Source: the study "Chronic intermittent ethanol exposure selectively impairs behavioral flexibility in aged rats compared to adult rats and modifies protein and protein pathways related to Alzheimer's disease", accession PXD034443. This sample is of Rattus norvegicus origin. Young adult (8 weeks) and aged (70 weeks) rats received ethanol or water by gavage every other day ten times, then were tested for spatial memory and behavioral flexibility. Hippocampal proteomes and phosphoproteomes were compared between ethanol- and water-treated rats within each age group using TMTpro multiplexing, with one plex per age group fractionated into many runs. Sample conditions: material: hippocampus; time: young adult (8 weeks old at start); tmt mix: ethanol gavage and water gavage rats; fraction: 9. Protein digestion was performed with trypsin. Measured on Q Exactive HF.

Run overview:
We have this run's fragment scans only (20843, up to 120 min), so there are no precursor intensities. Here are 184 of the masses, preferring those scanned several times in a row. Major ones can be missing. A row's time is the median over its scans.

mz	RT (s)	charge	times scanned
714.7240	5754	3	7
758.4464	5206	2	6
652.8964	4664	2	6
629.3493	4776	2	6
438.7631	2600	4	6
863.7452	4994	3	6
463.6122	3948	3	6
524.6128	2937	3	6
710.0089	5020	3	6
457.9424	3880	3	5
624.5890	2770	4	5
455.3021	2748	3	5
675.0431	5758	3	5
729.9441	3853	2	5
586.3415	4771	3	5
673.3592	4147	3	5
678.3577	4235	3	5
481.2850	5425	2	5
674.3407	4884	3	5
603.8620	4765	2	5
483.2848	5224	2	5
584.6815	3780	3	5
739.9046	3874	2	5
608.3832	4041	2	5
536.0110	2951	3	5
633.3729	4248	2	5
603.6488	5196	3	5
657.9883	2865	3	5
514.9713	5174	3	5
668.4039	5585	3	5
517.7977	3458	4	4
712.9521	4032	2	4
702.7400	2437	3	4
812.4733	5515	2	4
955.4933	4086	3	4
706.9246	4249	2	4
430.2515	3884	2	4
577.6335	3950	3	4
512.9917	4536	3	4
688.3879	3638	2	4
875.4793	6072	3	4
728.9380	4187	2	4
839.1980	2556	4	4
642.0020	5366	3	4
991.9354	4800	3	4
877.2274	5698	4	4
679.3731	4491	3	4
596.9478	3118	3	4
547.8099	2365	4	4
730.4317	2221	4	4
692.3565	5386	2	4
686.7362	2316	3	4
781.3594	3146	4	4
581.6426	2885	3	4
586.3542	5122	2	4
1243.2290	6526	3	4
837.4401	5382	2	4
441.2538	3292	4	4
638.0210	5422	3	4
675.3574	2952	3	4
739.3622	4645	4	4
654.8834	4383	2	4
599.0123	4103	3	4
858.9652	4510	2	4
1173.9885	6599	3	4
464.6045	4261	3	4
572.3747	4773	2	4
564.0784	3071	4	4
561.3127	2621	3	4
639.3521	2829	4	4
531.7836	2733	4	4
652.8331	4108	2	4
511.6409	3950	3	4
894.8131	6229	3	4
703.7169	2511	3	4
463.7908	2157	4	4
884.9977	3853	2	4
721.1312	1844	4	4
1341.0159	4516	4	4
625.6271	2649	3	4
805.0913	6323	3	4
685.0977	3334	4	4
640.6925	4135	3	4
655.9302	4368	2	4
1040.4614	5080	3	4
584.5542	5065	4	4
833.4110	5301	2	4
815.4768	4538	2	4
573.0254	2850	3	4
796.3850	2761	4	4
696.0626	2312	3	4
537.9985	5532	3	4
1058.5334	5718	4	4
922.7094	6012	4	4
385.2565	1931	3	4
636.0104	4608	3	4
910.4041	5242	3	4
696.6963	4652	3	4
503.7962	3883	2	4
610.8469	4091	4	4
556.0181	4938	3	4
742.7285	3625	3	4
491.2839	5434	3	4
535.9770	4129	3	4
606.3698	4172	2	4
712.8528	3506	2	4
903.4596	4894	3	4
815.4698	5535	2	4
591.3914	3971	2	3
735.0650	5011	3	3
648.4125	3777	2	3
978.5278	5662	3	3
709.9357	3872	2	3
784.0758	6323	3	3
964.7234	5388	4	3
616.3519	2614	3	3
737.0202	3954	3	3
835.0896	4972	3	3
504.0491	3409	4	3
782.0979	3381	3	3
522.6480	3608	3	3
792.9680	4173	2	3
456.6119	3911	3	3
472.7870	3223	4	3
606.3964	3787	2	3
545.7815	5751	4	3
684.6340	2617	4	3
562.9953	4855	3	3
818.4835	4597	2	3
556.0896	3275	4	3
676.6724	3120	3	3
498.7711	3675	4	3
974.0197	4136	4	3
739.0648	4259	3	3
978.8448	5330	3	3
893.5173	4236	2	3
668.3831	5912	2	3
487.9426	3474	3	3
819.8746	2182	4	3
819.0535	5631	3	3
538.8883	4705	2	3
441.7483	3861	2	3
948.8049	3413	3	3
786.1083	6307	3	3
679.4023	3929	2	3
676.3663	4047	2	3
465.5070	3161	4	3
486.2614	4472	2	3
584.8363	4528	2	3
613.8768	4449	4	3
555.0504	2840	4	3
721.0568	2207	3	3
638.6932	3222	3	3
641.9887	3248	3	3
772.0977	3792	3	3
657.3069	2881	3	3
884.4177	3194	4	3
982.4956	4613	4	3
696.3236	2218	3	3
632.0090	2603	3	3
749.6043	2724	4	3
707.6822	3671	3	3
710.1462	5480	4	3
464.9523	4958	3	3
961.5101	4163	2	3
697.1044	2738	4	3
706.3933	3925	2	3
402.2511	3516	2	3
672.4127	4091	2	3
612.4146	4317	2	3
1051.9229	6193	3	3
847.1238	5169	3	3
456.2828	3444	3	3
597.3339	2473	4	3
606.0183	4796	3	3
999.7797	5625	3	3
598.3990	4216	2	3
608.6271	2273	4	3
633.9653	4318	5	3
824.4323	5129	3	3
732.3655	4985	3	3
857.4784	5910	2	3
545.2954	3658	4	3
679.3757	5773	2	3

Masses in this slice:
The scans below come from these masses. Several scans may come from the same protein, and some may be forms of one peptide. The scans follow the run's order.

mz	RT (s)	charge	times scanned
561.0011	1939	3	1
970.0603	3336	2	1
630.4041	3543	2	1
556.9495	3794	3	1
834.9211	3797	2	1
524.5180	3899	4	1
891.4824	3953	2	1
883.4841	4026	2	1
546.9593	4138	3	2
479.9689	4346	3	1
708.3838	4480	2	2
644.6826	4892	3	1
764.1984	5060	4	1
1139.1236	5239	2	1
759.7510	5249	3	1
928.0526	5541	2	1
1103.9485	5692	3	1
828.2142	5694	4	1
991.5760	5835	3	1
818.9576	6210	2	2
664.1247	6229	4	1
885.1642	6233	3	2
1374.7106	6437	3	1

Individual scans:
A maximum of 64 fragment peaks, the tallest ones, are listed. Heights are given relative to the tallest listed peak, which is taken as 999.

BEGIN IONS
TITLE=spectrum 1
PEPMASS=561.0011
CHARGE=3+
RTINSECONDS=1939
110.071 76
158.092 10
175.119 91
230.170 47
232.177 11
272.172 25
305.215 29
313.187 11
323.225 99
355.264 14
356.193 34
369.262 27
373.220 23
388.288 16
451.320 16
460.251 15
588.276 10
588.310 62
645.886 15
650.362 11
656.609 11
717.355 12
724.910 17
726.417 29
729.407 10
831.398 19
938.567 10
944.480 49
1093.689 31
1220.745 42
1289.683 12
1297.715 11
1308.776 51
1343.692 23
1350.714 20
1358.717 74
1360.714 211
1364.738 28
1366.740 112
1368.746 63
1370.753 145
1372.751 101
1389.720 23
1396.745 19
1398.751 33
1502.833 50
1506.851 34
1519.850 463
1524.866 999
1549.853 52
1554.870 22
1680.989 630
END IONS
Explained peaks: y1-NH3 = 158.092 | y1 = 175.119 | intact tag = 305.215 | y3-NH3 = 356.193 | b1 2+ = 369.262 | y3 = 373.220 | y4 = 460.251 | y5 = 588.310 | b6-H2O 2+ = 645.886 | y6 = 717.355 | y7 = 831.398 | y8 = 944.480 | b4 = 1093.689 | b6 = 1308.776 | prec = 1680.989
ID: (+304.21)-K(+304.21)LNEQSPTR (fairly high, 90%)
Protein: Vesicle-trafficking protein SEC22b (Sec22b, Q4KM74)

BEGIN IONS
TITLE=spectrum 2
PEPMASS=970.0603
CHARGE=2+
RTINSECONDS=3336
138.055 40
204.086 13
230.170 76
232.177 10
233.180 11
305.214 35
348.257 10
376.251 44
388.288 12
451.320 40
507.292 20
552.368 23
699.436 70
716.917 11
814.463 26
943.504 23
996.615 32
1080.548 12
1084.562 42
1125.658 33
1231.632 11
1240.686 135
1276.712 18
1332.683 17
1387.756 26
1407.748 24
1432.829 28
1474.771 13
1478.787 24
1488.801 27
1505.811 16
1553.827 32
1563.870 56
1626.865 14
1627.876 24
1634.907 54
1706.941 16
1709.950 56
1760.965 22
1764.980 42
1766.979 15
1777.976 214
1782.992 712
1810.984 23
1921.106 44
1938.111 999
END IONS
Explained peaks: intact tag = 305.214 | a1 = 348.257 | b1 = 376.251 | y1 = 451.320 | b2 = 507.292 | y2 = 552.368 | y3 = 699.436 | y7 2+ = 716.917 | y4 = 814.463 | y5 = 943.504 | b4 = 996.615 | b5 = 1125.658 | b6 = 1240.686 | b7 = 1387.756 | y7 = 1432.829 | b8 = 1488.801 | y8 = 1563.870
ID: (+304.21)-AMGK(+304.21)EDFTK(+304.21) (high, 99%)
Protein: Dihydropyrimidinase-related protein 5 (Dpysl5, Q9JHU0)

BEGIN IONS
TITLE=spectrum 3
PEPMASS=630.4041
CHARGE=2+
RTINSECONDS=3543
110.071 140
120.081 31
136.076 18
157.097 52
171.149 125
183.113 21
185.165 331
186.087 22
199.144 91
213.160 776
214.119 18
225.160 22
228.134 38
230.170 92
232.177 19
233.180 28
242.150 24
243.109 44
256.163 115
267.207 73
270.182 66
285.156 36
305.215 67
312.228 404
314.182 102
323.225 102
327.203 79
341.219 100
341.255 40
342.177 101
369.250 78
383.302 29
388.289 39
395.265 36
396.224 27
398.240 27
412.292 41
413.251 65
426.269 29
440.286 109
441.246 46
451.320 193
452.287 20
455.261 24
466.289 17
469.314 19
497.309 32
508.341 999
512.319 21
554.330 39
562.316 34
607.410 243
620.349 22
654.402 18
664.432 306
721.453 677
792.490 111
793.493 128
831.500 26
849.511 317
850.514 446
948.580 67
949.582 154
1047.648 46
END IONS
Explained peaks: internal-VG = 157.097 | internal-VV-CO = 171.149 | a2 = 185.165 | internal-GAG = 186.087 | internal-VV = 199.144 | b2 = 213.160 | internal-GGV = 214.119 | internal-VGA = 228.134 | internal-GAGG = 243.109 | internal-VVG = 256.163 | internal-VGAG = 285.156 | intact tag = 305.215 | b3 = 312.228 | internal-VVGA = 327.203 | y1 = 451.320 | y2 = 508.341 | y3 = 607.410 | y4 = 664.432 | y5 = 721.453 | y6 = 792.490 | y7 = 849.511 | y8 = 948.580 | y9 = 1047.648
ID: LVVVGAGGVGK(+304.21) (high, 99%)
Protein: GTPase KRas (Kras, P08644) (or a close relative)

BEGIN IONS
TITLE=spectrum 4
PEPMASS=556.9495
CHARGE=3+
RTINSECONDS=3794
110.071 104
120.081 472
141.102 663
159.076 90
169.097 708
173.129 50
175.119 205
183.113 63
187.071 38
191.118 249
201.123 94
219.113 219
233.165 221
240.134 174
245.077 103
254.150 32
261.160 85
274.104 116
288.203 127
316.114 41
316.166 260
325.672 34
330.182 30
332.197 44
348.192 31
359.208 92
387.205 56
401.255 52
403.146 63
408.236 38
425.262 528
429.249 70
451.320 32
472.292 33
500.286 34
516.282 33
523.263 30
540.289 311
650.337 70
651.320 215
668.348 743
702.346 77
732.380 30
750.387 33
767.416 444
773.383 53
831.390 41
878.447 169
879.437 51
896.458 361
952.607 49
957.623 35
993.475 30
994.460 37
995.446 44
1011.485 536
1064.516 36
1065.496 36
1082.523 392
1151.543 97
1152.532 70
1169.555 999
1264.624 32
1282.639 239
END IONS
Explained peaks: H immonium = 110.071 | F immonium = 120.081 | a2 = 141.102 | internal-SA = 159.076 | b2 = 169.097 | internal-LS-CO = 173.129 | y1 = 175.119 | internal-LS-H2O = 183.113 | internal-AD = 187.071 | internal-AF-CO = 191.118 | internal-LS = 201.123 | internal-AF = 219.113 | internal-FL-CO = 233.165 | b3 = 240.134 | internal-DE = 245.077 | internal-FL = 261.160 | internal-SAD = 274.104 | y2 = 288.203 | internal-ADE = 316.114 | internal-PAF = 316.166 | y5-H2O 2+ = 325.672 | internal-FLS-H2O = 330.182 | internal-AFL = 332.197 | internal-FLS = 348.192 | a4 = 359.208 | b4 = 387.205 | internal-SADE = 403.146 | y3-NH3 = 408.236 | y3 = 425.262 | internal-PAFL = 429.249 | a5 = 472.292 | b5 = 500.286 | internal-PAFLS = 516.282 | y4-NH3 = 523.263 | y4 = 540.289 | y5-H2O = 650.337 | y5-NH3 = 651.320 | y5 = 668.348 | y6-NH3 = 750.387 | y6 = 767.416 | b8 = 773.383 | y7-H2O = 878.447 | y7-NH3 = 879.437 | y7 = 896.458 | y8-H2O = 993.475 | y8-NH3 = 994.460 | y8 = 1011.485 | y9-H2O = 1064.516 | y9-NH3 = 1065.496 | y9 = 1082.523 | y10-H2O = 1151.543 | y10-NH3 = 1152.532 | y10 = 1169.555 | y11-H2O = 1264.624 | y11 = 1282.639
ID: APAFLSADEVQDHLR (high, 99%)
Protein: Ketimine reductase mu-crystallin (Crym, Q9QYU4)

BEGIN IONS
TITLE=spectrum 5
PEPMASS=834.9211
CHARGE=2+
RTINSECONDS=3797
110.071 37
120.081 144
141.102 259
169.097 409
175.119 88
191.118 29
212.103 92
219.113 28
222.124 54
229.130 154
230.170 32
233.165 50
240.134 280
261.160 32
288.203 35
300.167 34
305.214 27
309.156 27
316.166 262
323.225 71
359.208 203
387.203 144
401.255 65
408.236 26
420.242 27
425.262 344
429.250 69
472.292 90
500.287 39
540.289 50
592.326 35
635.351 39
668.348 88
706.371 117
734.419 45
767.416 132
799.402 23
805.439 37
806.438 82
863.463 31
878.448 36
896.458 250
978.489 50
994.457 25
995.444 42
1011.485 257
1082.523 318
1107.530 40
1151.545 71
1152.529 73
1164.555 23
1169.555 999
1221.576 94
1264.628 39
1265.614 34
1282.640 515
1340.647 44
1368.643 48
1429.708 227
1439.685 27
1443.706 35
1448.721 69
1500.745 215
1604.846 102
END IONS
Same neutral mass as scan 4, in a different charge state and at about the same time. Recurring here: scan 4's y4, y5, y6, y7, y8, y9, y10 and y11.
Explained peaks: H immonium = 110.071 | F immonium = 120.081 | a2 = 141.102 | b2 = 169.097 | y1 = 175.119 | internal-AF-CO = 191.118 | internal-AF = 219.113 | b3-H2O = 222.124 | internal-FL-CO = 233.165 | b3 = 240.134 | internal-FL = 261.160 | y2 = 288.203 | internal-PAF = 316.166 | a4 = 359.208 | b4 = 387.203 | y3-NH3 = 408.236 | y3 = 425.262 | internal-PAFL = 429.250 | a5 = 472.292 | b5 = 500.287 | y4 = 540.289 | y5 = 668.348 | y6 = 767.416 | y14 2+ = 799.402 | y7-H2O = 878.448 | y7 = 896.458 | y8-NH3 = 994.457 | y8 = 1011.485 | y9 = 1082.523 | y10-H2O = 1151.545 | y10-NH3 = 1152.529 | y10 = 1169.555 | y11-H2O = 1264.628 | y11-NH3 = 1265.614 | y11 = 1282.640 | y12 = 1429.708 | y13 = 1500.745
ID: APAFLSADEVQDHLR (high, 99%)
Protein: Ketimine reductase mu-crystallin (Crym, Q9QYU4)

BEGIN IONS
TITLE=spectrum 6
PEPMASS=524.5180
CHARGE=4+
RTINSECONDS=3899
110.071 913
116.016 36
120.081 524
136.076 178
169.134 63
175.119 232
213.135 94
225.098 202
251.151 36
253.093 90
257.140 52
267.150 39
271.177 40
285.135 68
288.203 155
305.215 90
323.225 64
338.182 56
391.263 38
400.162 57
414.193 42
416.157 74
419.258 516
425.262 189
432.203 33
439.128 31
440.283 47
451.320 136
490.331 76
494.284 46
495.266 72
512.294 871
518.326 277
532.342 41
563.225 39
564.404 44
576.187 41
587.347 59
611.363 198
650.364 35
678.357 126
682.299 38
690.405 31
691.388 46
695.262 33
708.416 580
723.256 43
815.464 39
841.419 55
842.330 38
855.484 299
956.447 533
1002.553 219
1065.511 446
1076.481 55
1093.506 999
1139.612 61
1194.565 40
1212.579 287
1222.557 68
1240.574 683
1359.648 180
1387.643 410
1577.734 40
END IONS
Explained peaks: H immonium = 110.071 | F immonium = 120.081 | Y immonium = 136.076 | y1 = 175.119 | y3 2+ = 213.135 | internal-SH = 225.098 | internal-HI = 251.151 | internal-DH = 253.093 | internal-HF-CO = 257.140 | y2-NH3 = 271.177 | internal-HF = 285.135 | y2 = 288.203 | intact tag = 305.215 | internal-SHI = 338.182 | a1 = 391.263 | internal-DHF = 400.162 | internal-YDH = 416.157 | b1 = 419.258 | y3 = 425.262 | internal-HFF = 432.203 | internal-C(+57.02)YD = 439.128 | a2 = 490.331 | y4-H2O = 494.284 | y4-NH3 = 495.266 | y4 = 512.294 | b2 = 518.326 | internal-YDHF = 563.225 | internal-C(+57.02)YDH = 576.187 | y5 = 611.363 | a3 = 650.364 | b3 = 678.357 | y6-H2O = 690.405 | y6-NH3 = 691.388 | y6 = 708.416 | b4 = 841.419 | y7 = 855.484 | b5 = 956.447 | y8 = 1002.553 | a6 = 1065.511 | b6-NH3 = 1076.481 | b6 = 1093.506 | y9 = 1139.612 | a7 = 1212.579 | b7-H2O = 1222.557 | b7 = 1240.574 | a8 = 1359.648 | b8 = 1387.643 | y12 = 1577.734
ID: (+304.21)-NVC(+57.02)YDHFFPVSHIR (high, 99%)
Protein: Gap junction protein (Gjb6, A6KHB2)

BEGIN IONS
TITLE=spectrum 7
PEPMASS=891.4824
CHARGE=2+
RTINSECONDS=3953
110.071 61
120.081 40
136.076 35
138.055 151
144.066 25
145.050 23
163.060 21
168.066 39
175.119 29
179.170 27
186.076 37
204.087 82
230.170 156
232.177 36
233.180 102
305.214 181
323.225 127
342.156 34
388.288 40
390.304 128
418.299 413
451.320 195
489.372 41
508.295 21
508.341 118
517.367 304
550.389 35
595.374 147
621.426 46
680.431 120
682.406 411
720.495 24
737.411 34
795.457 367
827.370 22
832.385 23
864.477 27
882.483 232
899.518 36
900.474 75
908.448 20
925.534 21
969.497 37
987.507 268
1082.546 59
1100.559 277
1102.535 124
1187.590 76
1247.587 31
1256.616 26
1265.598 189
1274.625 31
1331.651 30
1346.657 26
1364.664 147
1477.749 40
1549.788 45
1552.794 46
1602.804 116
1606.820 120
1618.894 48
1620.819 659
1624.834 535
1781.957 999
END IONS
Explained peaks: Y immonium = 136.076 | intact tag = 305.214 | a1 = 390.304 | b1 = 418.299 | y1 = 451.320 | a2 = 489.372 | y2 = 508.341 | b2 = 517.367 | y3 = 595.374 | b3 = 680.431 | y4 = 682.406 | b4 = 795.457 | b5-H2O = 864.477 | b5 = 882.483 | y5 = 900.474 | y6-H2O = 969.497 | y6 = 987.507 | b6-H2O = 1082.546 | b6 = 1100.559 | y7 = 1102.535 | b7 = 1187.590 | y8-H2O = 1247.587 | b8-H2O = 1256.616 | y8 = 1265.598 | b8 = 1274.625 | b9 = 1331.651 | y9-H2O = 1346.657 | y9 = 1364.664 | prec = 1781.957
ID: (+304.21)-LVYDSW(+31.99)SSGK(+304.21) (fairly high, 90%)
Protein: Ketimine reductase mu-crystallin (Crym, Q9QYU4)

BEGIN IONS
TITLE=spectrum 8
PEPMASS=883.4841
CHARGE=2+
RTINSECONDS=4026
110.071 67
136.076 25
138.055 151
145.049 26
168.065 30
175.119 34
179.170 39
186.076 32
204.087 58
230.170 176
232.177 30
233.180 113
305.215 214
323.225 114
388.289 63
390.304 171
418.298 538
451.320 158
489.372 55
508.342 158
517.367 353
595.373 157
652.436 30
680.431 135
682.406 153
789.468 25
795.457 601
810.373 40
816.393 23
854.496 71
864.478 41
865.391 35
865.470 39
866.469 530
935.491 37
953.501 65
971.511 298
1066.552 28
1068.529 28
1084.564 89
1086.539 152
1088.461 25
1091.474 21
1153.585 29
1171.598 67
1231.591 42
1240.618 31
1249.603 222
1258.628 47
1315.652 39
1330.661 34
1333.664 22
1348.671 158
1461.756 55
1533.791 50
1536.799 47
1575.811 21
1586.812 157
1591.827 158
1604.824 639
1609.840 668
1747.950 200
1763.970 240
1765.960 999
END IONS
Relative to scan 7, this peptide measures about 16.00 Da lighter. The peaks in common include that scan's b1, b2, b3, b4, y1, y2, y3 and y4. Shifted by that mass: that scan's b6 to 1084.564, b7 to 1171.598, b8 to 1258.628, b9 to 1315.652, y6 to 971.511.
Explained peaks: Y immonium = 136.076 | intact tag = 305.215 | a1 = 390.304 | b1 = 418.298 | y1 = 451.320 | a2 = 489.372 | y2 = 508.342 | b2 = 517.367 | y3 = 595.373 | a3 = 652.436 | b3 = 680.431 | y4 = 682.406 | b4 = 795.457 | b5-H2O = 864.478 | y5-H2O = 866.469 | y6-H2O = 953.501 | y6 = 971.511 | b6-H2O = 1066.552 | y7-H2O = 1068.529 | b6 = 1084.564 | y7 = 1086.539 | b7-H2O = 1153.585 | b7 = 1171.598 | y8-H2O = 1231.591 | b8-H2O = 1240.618 | y8 = 1249.603 | b8 = 1258.628 | b9 = 1315.652 | y9-H2O = 1330.661 | y9 = 1348.671 | prec = 1765.960
ID: (+304.21)-LVYDSW(+15.99)SSGK(+304.21) (medium, 75%)
Protein: Ketimine reductase mu-crystallin (Crym, Q9QYU4), if the peptide is right

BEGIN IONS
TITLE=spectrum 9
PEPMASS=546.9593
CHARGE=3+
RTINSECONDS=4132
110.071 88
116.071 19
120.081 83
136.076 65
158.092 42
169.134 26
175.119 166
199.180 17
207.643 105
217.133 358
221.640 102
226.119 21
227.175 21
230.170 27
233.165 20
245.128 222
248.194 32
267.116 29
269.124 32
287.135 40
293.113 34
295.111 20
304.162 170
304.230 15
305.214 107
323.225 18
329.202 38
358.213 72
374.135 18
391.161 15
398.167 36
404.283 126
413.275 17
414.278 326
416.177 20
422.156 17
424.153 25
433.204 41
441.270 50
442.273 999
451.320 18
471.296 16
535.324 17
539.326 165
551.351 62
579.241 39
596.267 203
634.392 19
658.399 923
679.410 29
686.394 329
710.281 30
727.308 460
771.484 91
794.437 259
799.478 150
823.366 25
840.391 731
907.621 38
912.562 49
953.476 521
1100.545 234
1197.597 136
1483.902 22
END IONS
Explained peaks: H immonium = 110.071 | F immonium = 120.081 | Y immonium = 136.076 | y1-NH3 = 158.092 | y1 = 175.119 | internal-IL-CO = 199.180 | internal-PF-CO = 217.133 | b1 2+ = 221.640 | internal-IL = 227.175 | internal-PF = 245.128 | internal-MY-CO = 267.116 | y2-NH3 = 287.135 | internal-YE = 293.113 | internal-MY = 295.111 | y2 = 304.162 | intact tag = 305.214 | internal-PFI = 358.213 | a1 = 414.278 | y3-NH3 = 416.177 | internal-YEE = 422.156 | internal-MYE = 424.153 | y3 = 433.204 | b1 = 442.273 | internal-PFIL = 471.296 | b2 = 539.326 | y4-NH3 = 579.241 | y4 = 596.267 | a3 = 658.399 | b3 = 686.394 | y5-NH3 = 710.281 | y5 = 727.308 | a4 = 771.484 | b4 = 799.478 | y6-NH3 = 823.366 | y6 = 840.391 | b5 = 912.562 | y7 = 953.476 | y8 = 1100.545 | y9 = 1197.597
ID: (+304.21)-HPFILMYEER (high, 99%)
Protein: mitogen-activated protein kinase kinase (Map2k4, A0A8I5ZS39)

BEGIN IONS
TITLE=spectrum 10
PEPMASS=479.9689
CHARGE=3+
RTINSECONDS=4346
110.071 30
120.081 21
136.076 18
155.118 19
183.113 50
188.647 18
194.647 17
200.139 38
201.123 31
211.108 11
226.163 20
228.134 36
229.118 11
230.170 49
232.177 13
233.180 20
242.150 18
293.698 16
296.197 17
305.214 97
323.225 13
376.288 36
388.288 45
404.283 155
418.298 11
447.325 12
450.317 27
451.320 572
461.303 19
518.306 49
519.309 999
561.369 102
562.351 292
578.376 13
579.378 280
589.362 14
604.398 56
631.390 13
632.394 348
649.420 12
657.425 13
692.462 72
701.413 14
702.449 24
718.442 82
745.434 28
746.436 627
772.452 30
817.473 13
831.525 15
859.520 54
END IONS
Explained peaks: internal-IN-CO = 200.139 | internal-DI-CO = 201.123 | y1 2+ = 226.163 | internal-IN = 228.134 | internal-DI = 229.118 | internal-LQ = 242.150 | intact tag = 305.214 | a1 = 376.288 | b1 = 404.283 | y1 = 451.320 | b2 = 519.309 | y2-H2O = 561.369 | y2-NH3 = 562.351 | y2 = 579.378 | a3 = 604.398 | b3 = 632.394 | y3 = 692.462 | a4 = 718.442 | b4 = 746.436 | a5 = 831.525 | b5 = 859.520
ID: (+304.21)-VDINLQK(+304.21) (high, 99%)
Protein: Metabotropic glycine receptor (Gpr158, D4A6L0)

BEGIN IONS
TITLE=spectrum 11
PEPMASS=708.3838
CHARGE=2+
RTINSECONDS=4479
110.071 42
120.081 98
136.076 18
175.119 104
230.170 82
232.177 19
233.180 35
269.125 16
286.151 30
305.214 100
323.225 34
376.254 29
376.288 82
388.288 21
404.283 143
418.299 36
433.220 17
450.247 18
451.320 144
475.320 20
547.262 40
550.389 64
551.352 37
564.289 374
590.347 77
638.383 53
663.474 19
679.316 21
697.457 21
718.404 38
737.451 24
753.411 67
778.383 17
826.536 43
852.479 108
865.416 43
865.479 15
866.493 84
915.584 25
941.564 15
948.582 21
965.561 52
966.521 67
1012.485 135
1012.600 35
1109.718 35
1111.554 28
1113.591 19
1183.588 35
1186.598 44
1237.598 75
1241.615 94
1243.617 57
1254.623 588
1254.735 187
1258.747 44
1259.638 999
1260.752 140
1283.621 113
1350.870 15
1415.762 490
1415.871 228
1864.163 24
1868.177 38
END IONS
Explained peaks: F immonium = 120.081 | y1 = 175.119 | y2-NH3 = 286.151 | intact tag = 305.214 | a1 = 376.288 | b1 = 404.283 | y3 = 450.247 | y4-NH3 = 547.262 | b2 = 551.352 | y4 = 564.289 | b3 = 638.383 | y5 = 679.316 | b4 = 737.451 | y6 = 778.383 | b5 = 852.479 | y7 = 865.416 | b6 = 966.521 | y8 = 1012.485 | b7 = 1113.591 | prec = 1415.762
ID: (+304.21)-VFSVN(+0.98)NFQR (high, 99%)
Protein: Metabotropic glycine receptor (Gpr158, D4A6L0)

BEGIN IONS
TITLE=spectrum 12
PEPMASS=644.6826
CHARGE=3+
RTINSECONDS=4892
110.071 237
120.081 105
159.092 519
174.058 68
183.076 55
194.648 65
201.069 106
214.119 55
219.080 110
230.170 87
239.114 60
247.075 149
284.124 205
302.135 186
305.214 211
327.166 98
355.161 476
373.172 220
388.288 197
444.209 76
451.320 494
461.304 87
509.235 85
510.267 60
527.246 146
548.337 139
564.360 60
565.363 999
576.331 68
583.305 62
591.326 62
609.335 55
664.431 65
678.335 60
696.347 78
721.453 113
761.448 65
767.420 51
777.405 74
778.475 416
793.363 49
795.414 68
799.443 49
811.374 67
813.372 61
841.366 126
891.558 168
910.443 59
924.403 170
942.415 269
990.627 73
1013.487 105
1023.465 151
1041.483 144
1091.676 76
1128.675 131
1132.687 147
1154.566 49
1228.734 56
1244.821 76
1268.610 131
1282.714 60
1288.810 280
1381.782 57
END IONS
Explained peaks: H immonium = 110.071 | W immonium = 159.092 | internal-VN = 214.119 | a2 = 219.080 | internal-HT = 239.114 | b2 = 247.075 | intact tag = 305.214 | y1 = 451.320 | y2-NH3 = 548.337 | y2 = 565.363 | y3 = 664.431 | y4 = 721.453 | y5-NH3 = 761.448 | y5 = 778.475 | a7 = 813.372 | b7 = 841.366 | y6 = 891.558 | b8-H2O = 924.403 | b8 = 942.415 | y7 = 990.627 | a9 = 1013.487 | b9-H2O = 1023.465 | b9 = 1041.483 | y8 = 1091.676 | b10 = 1154.566 | y9 = 1228.734 | b12 = 1268.610
ID: MDWGTLHTVIGGVNK(+304.21) (high, 99%)
Protein: Gap junction protein (Gjb6, A6KHB2)

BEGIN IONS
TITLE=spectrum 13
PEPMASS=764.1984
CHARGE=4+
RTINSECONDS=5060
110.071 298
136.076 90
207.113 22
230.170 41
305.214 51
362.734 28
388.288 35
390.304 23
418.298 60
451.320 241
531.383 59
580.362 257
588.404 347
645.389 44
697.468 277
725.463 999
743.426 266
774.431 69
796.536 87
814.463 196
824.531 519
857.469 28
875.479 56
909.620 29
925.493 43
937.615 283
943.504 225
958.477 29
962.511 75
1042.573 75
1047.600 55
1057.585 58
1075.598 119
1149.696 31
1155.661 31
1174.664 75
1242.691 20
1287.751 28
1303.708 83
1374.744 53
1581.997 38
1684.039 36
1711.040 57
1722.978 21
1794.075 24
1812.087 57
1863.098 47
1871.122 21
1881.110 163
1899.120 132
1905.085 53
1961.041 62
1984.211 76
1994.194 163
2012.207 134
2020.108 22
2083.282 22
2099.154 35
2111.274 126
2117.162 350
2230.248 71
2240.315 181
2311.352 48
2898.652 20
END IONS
Explained peaks: H immonium = 110.071 | Y immonium = 136.076 | intact tag = 305.214 | a1 = 390.304 | b1 = 418.298 | y1 = 451.320 | b2 = 531.383 | y2 = 580.362 | b3 = 588.404 | internal-PDK(+304.21) = 645.389 | a4 = 697.468 | b4 = 725.463 | y3 = 743.426 | internal-PDK(+304.21)E = 774.431 | a5 = 796.536 | y4 = 814.463 | b5 = 824.531 | internal-PDK(+304.21)ET = 875.479 | a6 = 909.620 | y5-H2O = 925.493 | b6 = 937.615 | y5 = 943.504 | internal-PDK(+304.21)ETS = 962.511 | y6 = 1042.573 | b8 = 1149.696 | y7 = 1155.661 | y8 = 1242.691 | b9 = 1581.997 | b10 = 1711.040 | b11-H2O = 1794.075 | b11 = 1812.087 | a12 = 1871.122 | b12-H2O = 1881.110 | b12 = 1899.120 | y11 = 1905.085 | a13 = 1984.211 | b13-H2O = 1994.194 | b13 = 2012.207 | y12 = 2020.108 | a14 = 2083.282 | y13-H2O = 2099.154 | b14 = 2111.274 | y13 = 2117.162 | y14 = 2230.248 | b15 = 2240.315 | b16 = 2311.352
ID: (+304.21)-IIGHVLPDK(+304.21)ETSLVEAYEK(+304.21) (high, 99%)
Protein: Dihydropyrimidinase-related protein 5 (Dpysl5, Q9JHU0)

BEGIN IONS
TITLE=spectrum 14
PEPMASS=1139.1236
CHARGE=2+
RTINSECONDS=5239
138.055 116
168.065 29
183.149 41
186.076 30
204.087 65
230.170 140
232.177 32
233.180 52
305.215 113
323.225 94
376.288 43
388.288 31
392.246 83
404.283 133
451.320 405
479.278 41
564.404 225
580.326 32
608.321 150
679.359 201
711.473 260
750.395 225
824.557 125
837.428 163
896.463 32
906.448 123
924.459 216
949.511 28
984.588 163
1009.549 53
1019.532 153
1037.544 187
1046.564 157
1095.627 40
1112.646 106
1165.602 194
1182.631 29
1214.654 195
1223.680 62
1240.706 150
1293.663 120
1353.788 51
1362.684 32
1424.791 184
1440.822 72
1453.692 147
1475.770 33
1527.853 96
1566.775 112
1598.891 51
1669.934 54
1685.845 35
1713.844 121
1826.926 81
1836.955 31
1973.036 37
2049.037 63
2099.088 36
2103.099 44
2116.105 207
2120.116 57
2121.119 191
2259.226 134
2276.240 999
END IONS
Explained peaks: intact tag = 305.215 | b1 = 392.246 | y1 = 451.320 | b2 = 479.278 | y2 = 564.404 | a3 = 580.326 | b3 = 608.321 | b4 = 679.359 | y3 = 711.473 | b5 = 750.395 | y4 = 824.557 | b6 = 837.428 | a7 = 896.463 | b7-H2O = 906.448 | b7 = 924.459 | y5 = 984.588 | a8 = 1009.549 | b8-H2O = 1019.532 | b8 = 1037.544 | y6-NH3 = 1095.627 | y6 = 1112.646 | b9 = 1165.602 | y7-NH3 = 1223.680 | y7 = 1240.706 | b10 = 1293.663 | y8 = 1353.788 | y9 = 1440.822 | b11 = 1453.692 | y10 = 1527.853 | b12 = 1566.775 | y11 = 1598.891 | y12 = 1669.934 | a13 = 1685.845 | b13 = 1713.844 | b14 = 1826.926
ID: (+304.21)-SSEAASSIQQC(+57.02)LFLK(+304.21) (high, 99%)
Protein: E3 ubiquitin-protein ligase TRIM32 (Trim32, Q66H79)

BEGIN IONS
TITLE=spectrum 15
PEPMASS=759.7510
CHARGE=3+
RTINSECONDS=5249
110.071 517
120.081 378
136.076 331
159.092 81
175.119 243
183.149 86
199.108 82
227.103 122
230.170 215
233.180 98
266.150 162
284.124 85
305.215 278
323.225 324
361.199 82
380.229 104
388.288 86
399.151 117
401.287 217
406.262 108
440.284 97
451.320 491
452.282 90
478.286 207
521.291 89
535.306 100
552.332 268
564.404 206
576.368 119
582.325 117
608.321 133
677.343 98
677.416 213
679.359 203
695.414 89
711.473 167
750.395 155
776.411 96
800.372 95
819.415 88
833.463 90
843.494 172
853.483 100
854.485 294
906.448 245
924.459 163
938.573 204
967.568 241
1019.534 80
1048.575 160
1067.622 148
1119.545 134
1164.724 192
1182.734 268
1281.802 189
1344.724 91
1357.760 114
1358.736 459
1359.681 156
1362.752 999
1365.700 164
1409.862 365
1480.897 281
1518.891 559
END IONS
The same neutral mass as scan 14, in a different charge state and at about the same time. Recurring here: that scan's b3, b4, b5, b7, y1, y2 and y3.
Explained peaks: F immonium = 120.081 | intact tag = 305.215 | y1 = 451.320 | y2 = 564.404 | b3 = 608.321 | b4 = 679.359 | y3 = 711.473 | b5 = 750.395 | b6-H2O = 819.415 | b7-H2O = 906.448 | b7 = 924.459 | y5-NH3 = 967.568 | b8-H2O = 1019.534
ID: (+304.21)-SSEAASSIQQC(+57.02)LFLK(+304.21) (high, 99%)
Protein: E3 ubiquitin-protein ligase TRIM32 (Trim32, Q66H79)

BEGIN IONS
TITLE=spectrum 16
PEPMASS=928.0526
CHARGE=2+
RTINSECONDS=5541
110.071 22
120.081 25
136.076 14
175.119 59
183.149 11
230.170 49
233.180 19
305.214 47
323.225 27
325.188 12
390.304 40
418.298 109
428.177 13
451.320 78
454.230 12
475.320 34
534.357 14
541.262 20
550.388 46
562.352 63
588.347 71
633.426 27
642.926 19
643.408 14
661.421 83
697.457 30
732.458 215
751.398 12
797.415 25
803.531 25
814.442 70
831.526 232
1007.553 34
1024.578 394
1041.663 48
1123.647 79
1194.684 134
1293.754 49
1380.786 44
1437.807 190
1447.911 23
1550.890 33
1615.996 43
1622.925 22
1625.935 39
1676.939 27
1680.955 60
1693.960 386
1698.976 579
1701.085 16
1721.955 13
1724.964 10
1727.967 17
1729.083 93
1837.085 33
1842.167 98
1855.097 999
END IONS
Explained peaks: y1 = 175.119 | intact tag = 305.214 | a1 = 390.304 | b1 = 418.298 | internal-PESN = 428.177 | b2 = 475.320 | a3 = 534.357 | internal-PESNI = 541.262 | b3 = 562.352 | y5 = 588.347 | a4 = 633.426 | b4-H2O = 643.408 | b4 = 661.421 | b5 = 732.458 | y7-NH3 = 797.415 | a6 = 803.531 | y7 = 814.442 | b6 = 831.526 | y9-NH3 = 1007.553 | y9 = 1024.578 | b8 = 1041.663 | y10 = 1123.647 | y11 = 1194.684 | y12 = 1293.754 | y13 = 1380.786 | y14 = 1437.807 | prec = 1855.097
ID: (+304.21)-LGSVAVPLPESNIVR (high, 99%)
Protein: Galanin peptides (Gal, P10683)

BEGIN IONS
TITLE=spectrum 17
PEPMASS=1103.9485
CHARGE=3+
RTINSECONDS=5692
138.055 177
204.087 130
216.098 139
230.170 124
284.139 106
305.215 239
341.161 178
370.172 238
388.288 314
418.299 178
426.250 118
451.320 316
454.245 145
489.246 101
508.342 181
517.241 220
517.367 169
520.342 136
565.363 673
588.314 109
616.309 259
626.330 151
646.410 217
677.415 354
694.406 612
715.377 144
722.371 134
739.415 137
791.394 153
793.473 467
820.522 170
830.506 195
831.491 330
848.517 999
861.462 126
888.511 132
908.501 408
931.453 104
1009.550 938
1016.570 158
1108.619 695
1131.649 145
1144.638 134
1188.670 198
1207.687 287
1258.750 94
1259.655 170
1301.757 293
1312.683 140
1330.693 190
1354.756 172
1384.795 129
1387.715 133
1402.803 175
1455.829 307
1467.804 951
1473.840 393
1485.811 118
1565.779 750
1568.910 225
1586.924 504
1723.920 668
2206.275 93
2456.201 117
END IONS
Explained peaks: b2 = 216.098 | internal-PW = 284.139 | intact tag = 305.215 | internal-PWG = 341.161 | internal-PSGQ = 370.172 | y1 = 451.320 | internal-PWGI = 454.245 | y2 = 508.342 | internal-PSGQF = 517.241 | internal-SK(+304.21) = 520.342 | y3 = 565.363 | internal-PSGQFV = 616.309 | internal-PWGITA = 626.330 | y4 = 694.406 | y5 = 793.473 | a5 = 820.522 | b5-H2O = 830.506 | b5-NH3 = 831.491 | b5 = 848.517 | y6 = 908.501 | y7 = 1009.550 | y8 = 1108.619 | b7 = 1131.649 | b8 = 1188.670 | y9 = 1207.687 | b9 = 1301.757 | y10 = 1354.756 | b10-H2O = 1384.795 | b10 = 1402.803 | b11-H2O = 1455.829 | b11 = 1473.840 | b12-H2O = 1568.910 | b12 = 1586.924 | y14 = 1723.920
ID: SQLSK(+304.21)PWGITALPSGQFVVTDVEGGK(+304.21) (high, 99%)
Protein: E3 ubiquitin-protein ligase TRIM32 (Trim32, Q66H79)

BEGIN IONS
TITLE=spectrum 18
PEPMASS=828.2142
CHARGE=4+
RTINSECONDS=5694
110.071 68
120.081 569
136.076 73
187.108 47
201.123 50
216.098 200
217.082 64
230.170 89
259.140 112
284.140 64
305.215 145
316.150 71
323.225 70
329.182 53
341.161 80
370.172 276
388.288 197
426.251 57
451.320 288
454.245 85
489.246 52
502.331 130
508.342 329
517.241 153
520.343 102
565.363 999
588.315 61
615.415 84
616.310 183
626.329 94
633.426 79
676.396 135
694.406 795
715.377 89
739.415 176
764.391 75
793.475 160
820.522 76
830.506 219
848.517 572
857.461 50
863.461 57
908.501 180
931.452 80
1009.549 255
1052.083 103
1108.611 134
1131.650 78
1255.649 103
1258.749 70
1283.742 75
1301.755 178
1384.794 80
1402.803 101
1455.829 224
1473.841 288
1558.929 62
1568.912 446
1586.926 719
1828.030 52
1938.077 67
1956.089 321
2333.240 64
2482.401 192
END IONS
Same neutral mass as scan 17, at another charge and at about the same time. Recurring here: that scan's y1, y2, y3, y4, y5, y6, y7 and y8.
Explained peaks: F immonium = 120.081 | internal-LS = 201.123 | b2 = 216.098 | internal-TD = 217.082 | internal-PW = 284.140 | intact tag = 305.215 | internal-VTD = 316.150 | b3 = 329.182 | internal-PWG = 341.161 | internal-PSGQ = 370.172 | y1 = 451.320 | internal-PWGI = 454.245 | internal-SK(+304.21)-H2O = 502.331 | y2 = 508.342 | internal-PSGQF = 517.241 | internal-SK(+304.21) = 520.343 | y3 = 565.363 | internal-LSK(+304.21)-H2O = 615.415 | internal-PSGQFV = 616.310 | internal-PWGITA = 626.329 | internal-LSK(+304.21) = 633.426 | y4-H2O = 676.396 | y4 = 694.406 | y5 = 793.475 | a5 = 820.522 | b5-H2O = 830.506 | b5 = 848.517 | y6 = 908.501 | y7 = 1009.549 | b17 2+ = 1052.083 | y8 = 1108.611 | b7 = 1131.650 | b9-H2O = 1283.742 | b9 = 1301.755 | b10-H2O = 1384.794 | b10 = 1402.803 | b11-H2O = 1455.829 | b11 = 1473.841 | a12 = 1558.929 | b12-H2O = 1568.912 | b12 = 1586.926 | b15 = 1828.030 | b16-H2O = 1938.077 | b16 = 1956.089
ID: SQLSK(+304.21)PWGITALPSGQFVVTDVEGGK(+304.21) (high, 99%)
Protein: E3 ubiquitin-protein ligase TRIM32 (Trim32, Q66H79)

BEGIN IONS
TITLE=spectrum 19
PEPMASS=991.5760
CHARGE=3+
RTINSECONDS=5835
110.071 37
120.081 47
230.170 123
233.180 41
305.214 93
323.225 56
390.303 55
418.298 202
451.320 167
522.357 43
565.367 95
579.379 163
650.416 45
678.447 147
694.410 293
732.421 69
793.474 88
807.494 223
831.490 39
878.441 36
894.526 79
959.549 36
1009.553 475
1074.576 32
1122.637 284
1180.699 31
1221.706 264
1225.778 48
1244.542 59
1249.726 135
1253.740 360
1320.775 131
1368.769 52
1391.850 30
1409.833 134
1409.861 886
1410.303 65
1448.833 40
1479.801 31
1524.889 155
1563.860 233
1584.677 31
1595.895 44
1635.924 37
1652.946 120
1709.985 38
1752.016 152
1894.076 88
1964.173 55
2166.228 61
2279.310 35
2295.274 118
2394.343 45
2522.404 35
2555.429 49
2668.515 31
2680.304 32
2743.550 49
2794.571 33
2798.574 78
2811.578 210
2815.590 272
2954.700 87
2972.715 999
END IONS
Explained peaks: F immonium = 120.081 | intact tag = 305.214 | a1 = 390.303 | b1 = 418.298 | y1 = 451.320 | y2 = 522.357 | b2 = 565.367 | y3 = 579.379 | y4 = 678.447 | b3 = 694.410 | internal-DPSK(+304.21) = 732.421 | y5 = 793.474 | b4 = 807.494 | internal-PSK(+304.21)DV = 831.490 | b5 = 894.526 | b6 = 1009.553 | b7 = 1122.637 | b8 = 1221.706 | y6 = 1225.778 | b9 = 1320.775 | y8-H2O = 1391.850 | y8 = 1409.861 | b10 = 1448.833 | y9 = 1524.889 | b11 = 1563.860 | y10-NH3 = 1635.924 | y10 = 1652.946 | y11 = 1752.016 | y13 = 1964.173 | y15 = 2166.228 | y16 = 2279.310 | b15 = 2295.274 | b16 = 2394.343 | b18 = 2522.404 | y18 = 2555.429 | prec = 2972.715
ID: (+304.21)-LFEISDIVVQDPSK(+304.21)DVGAK(+304.21) (high, 99%)
Protein: Phenylalanine--tRNA ligase beta subunit (Farsb, Q68FT7)

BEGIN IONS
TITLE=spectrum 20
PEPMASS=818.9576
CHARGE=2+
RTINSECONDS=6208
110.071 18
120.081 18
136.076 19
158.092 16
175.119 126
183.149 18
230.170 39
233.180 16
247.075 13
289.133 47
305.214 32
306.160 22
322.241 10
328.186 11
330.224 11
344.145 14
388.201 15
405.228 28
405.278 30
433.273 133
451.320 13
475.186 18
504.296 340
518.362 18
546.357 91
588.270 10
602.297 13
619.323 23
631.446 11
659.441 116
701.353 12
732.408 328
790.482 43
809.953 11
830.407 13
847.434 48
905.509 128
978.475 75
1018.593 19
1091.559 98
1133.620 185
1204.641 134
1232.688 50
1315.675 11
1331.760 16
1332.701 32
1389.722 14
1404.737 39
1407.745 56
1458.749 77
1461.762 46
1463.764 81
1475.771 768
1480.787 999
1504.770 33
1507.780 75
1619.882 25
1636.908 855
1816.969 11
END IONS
Explained peaks: y1-NH3 = 158.092 | y1 = 175.119 | y2-NH3 = 289.133 | intact tag = 305.214 | y2 = 306.160 | internal-LDV = 328.186 | internal-DLD = 344.145 | y3-NH3 = 388.201 | y3 = 405.228 | a1 = 405.278 | b1 = 433.273 | internal-MDLD = 475.186 | y4 = 504.296 | a2 = 518.362 | b2 = 546.357 | y5-NH3 = 602.297 | y5 = 619.323 | a3 = 631.446 | b3 = 659.441 | y6 = 732.408 | b4 = 790.482 | prec-H2O 2+ = 809.953 | y7-NH3 = 830.407 | y7 = 847.434 | b5 = 905.509 | y8 = 978.475 | b6 = 1018.593 | y9 = 1091.559 | b7 = 1133.620 | y10 = 1204.641 | b8 = 1232.688 | b9 = 1331.760 | prec = 1636.908
ID: (+304.21)-QLLMDLDVVMR (high, 99%)
Protein: mitogen-activated protein kinase kinase (Map2k4, A0A8I5ZS39)

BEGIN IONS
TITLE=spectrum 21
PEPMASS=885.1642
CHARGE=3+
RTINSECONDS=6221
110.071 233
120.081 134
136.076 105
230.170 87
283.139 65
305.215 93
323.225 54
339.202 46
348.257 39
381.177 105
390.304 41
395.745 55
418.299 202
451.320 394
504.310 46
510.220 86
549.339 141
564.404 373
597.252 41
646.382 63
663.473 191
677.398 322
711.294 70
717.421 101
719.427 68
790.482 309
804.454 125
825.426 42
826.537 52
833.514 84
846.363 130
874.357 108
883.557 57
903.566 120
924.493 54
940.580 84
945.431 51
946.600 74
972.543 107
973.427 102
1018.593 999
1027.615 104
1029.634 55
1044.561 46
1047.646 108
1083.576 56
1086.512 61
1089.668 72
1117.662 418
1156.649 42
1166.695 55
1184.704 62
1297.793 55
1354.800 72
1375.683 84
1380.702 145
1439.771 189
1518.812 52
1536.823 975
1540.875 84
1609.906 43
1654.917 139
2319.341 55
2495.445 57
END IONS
Explained peaks: Y immonium = 136.076 | intact tag = 305.215 | internal-PPGE = 381.177 | a1 = 390.304 | b1 = 418.299 | y1 = 451.320 | internal-PPGEE = 510.220 | b2 = 549.339 | y2 = 564.404 | internal-PPGEES = 597.252 | y3 = 663.473 | b3 = 677.398 | b4 = 790.482 | y4 = 826.537 | y5 = 883.557 | b5 = 903.566 | y6 = 940.580 | b6 = 1018.593 | y7 = 1027.615 | y17-NH3 2+ = 1044.561 | a7 = 1089.668 | b7 = 1117.662 | y8 = 1156.649 | y11 = 1439.771 | y12-H2O = 1518.812 | y12 = 1536.823
ID: (+304.21)-IMQLLDVPPGEESGGYVIK(+304.21) (high, 99%)
Protein: Phenylalanine--tRNA ligase beta subunit (Farsb, Q68FT7)

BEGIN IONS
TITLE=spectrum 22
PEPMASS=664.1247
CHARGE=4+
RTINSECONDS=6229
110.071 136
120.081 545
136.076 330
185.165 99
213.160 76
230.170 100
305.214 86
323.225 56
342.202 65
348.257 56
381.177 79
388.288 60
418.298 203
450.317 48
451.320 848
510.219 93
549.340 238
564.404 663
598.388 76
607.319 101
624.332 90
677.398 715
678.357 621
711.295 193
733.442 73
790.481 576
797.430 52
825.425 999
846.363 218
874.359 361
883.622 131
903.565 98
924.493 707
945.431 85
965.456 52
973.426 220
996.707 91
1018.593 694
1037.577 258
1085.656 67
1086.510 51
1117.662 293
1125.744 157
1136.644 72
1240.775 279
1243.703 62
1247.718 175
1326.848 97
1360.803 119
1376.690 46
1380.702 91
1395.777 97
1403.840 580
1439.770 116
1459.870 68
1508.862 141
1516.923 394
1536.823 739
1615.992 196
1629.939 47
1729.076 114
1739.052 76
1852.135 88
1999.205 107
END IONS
Same neutral mass as scan 21, in a different charge state and at about the same time. The peaks in common include scan 21's b4, b5, b6, b7, y1, y2, y11 and y12.
Explained peaks: Y immonium = 136.076 | intact tag = 305.214 | internal-LLD = 342.202 | internal-PPGE = 381.177 | b1 = 418.298 | y1 = 451.320 | internal-PPGEE = 510.219 | b2 = 549.340 | y2 = 564.404 | b3 = 677.398 | b4 = 790.481 | b5 = 903.565 | b6 = 1018.593 | b7 = 1117.662 | y11 = 1439.770 | y12 = 1536.823
ID: (+304.21)-IMQLLDVPPGEESGGYVIK(+304.21) (high, 99%)
Protein: Phenylalanine--tRNA ligase beta subunit (Farsb, Q68FT7)

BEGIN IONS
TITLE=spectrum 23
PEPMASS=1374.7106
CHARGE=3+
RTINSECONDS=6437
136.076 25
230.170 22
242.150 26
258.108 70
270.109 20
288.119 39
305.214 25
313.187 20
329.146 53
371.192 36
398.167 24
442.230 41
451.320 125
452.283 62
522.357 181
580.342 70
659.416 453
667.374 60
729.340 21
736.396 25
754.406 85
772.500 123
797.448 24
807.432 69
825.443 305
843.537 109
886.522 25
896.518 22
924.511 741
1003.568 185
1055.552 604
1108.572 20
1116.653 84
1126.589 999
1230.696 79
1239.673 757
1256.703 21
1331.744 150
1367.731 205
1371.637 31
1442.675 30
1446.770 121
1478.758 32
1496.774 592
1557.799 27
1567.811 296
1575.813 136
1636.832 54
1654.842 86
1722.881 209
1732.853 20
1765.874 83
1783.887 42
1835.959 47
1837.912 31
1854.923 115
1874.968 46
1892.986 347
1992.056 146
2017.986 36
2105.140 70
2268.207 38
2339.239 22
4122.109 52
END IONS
Explained peaks: Y immonium = 136.076 | internal-LQ = 242.150 | internal-QE = 258.108 | internal-EAS-H2O = 270.109 | internal-EAS = 288.119 | intact tag = 305.214 | internal-ALQ = 313.187 | internal-QEA = 329.146 | internal-LQE = 371.192 | internal-ALQE = 442.230 | y1 = 451.320 | b1 = 452.283 | y2 = 522.357 | b2 = 580.342 | y3 = 659.416 | b3 = 667.374 | b4-H2O = 736.396 | b4 = 754.406 | y4 = 772.500 | a5 = 797.448 | b5-H2O = 807.432 | b5 = 825.443 | y5 = 843.537 | a6 = 896.518 | b6 = 924.511 | y6 = 1003.568 | b7 = 1055.552 | b8-H2O = 1108.572 | y7 = 1116.653 | b8 = 1126.589 | y8 = 1230.696 | b9 = 1239.673 | y9 = 1331.744 | b10 = 1367.731 | y10 = 1446.770 | b11-H2O = 1478.758 | b11 = 1496.774 | y11-H2O = 1557.799 | b12 = 1567.811 | y11 = 1575.813 | b13-H2O = 1636.832 | b13 = 1654.842 | y12 = 1722.881 | b14-H2O = 1765.874 | b14 = 1783.887 | y13 = 1835.959 | b15-NH3 = 1837.912 | b15 = 1854.923 | y14-H2O = 1874.968 | y14 = 1892.986 | y15 = 1992.056 | b16 = 2017.986 | y16 = 2105.140 | y17 = 2268.207 | y18 = 2339.239 | prec = 4122.109
ID: (+304.21)-FQSSAVMALQEASEAYLVGLFEDTNLC(+57.02)AIHAK(+304.21) (high, 99%)
Protein: a variant or close relative of Histone H3.3 (H3-3b, P84245)

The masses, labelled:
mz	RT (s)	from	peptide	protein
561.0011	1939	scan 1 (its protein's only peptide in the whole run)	(+304.21)-K(+304.21)LNEQSPTR	Sec22b (rests on one peptide)
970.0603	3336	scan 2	(+304.21)-AMGK(+304.21)EDFTK(+304.21)	Dpysl5
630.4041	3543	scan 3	LVVVGAGGVGK(+304.21)	Kras (or a close relative)
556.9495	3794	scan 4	APAFLSADEVQDHLR	Crym
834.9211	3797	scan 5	APAFLSADEVQDHLR	Crym
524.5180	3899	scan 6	(+304.21)-NVC(+57.02)YDHFFPVSHIR	Gjb6
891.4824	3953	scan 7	(+304.21)-LVYDSW(+31.99)SSGK(+304.21)	Crym
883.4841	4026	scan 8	(+304.21)-LVYDSW(+15.99)SSGK(+304.21) (uncertain)	Crym, if the peptide is right
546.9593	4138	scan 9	(+304.21)-HPFILMYEER	Map2k4
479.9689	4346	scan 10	(+304.21)-VDINLQK(+304.21)	Gpr158
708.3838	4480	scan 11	(+304.21)-VFSVN(+0.98)NFQR	Gpr158
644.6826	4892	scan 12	MDWGTLHTVIGGVNK(+304.21)	Gjb6
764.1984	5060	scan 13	(+304.21)-IIGHVLPDK(+304.21)ETSLVEAYEK(+304.21)	Dpysl5
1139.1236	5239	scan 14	(+304.21)-SSEAASSIQQC(+57.02)LFLK(+304.21)	Trim32
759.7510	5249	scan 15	(+304.21)-SSEAASSIQQC(+57.02)LFLK(+304.21)	Trim32
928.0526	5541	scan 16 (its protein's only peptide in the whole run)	(+304.21)-LGSVAVPLPESNIVR	Gal (rests on one peptide)
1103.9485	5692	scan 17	SQLSK(+304.21)PWGITALPSGQFVVTDVEGGK(+304.21)	Trim32
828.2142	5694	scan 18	SQLSK(+304.21)PWGITALPSGQFVVTDVEGGK(+304.21)	Trim32
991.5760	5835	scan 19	(+304.21)-LFEISDIVVQDPSK(+304.21)DVGAK(+304.21)	Farsb
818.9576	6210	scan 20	(+304.21)-QLLMDLDVVMR	Map2k4
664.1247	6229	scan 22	(+304.21)-IMQLLDVPPGEESGGYVIK(+304.21)	Farsb
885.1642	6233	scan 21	(+304.21)-IMQLLDVPPGEESGGYVIK(+304.21)	Farsb
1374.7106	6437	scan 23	(+304.21)-FQSSAVMALQEASEAYLVGLFEDTNLC(+57.02)AIHAK(+304.21)	a variant or close relative of H3-3b

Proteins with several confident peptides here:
- Scans 2 and 13: 2 peptides of Dihydropyrimidinase-related protein 5 (Dpysl5, Q9JHU0). These scans cover residues 97-115 and 335-343 of its 564 residues.
- Scans 4, 5 and 7: 2 peptides of Ketimine reductase mu-crystallin (Crym, Q9QYU4). These scans cover residues 4-18 and 304-313 of its 313 residues. Scan 8 may belong here too.
- Scans 6 and 12: 2 peptides of Gap junction protein (Gjb6, A6KHB2). These scans cover residues 1-15 and 62-75 of its 261 residues.
- Scans 9 and 20: 2 peptides of mitogen-activated protein kinase kinase (Map2k4, A0A8I5ZS39). These scans cover residues 167-177 and 387-396 of its 422 residues.
- Scans 10 and 11: 2 peptides of Metabotropic glycine receptor (Gpr158, D4A6L0). These scans cover residues 306-312 and 363-371 of its 1202 residues.
- Scans 14, 15, 17 and 18: 2 peptides of E3 ubiquitin-protein ligase TRIM32 (Trim32, Q66H79). These scans cover residues 347-361 and 469-494 of its 655 residues.
- Scans 19, 21 and 22: 2 peptides of Phenylalanine--tRNA ligase beta subunit (Farsb, Q68FT7). These scans cover residues 474-492 and 518-536 of its 589 residues.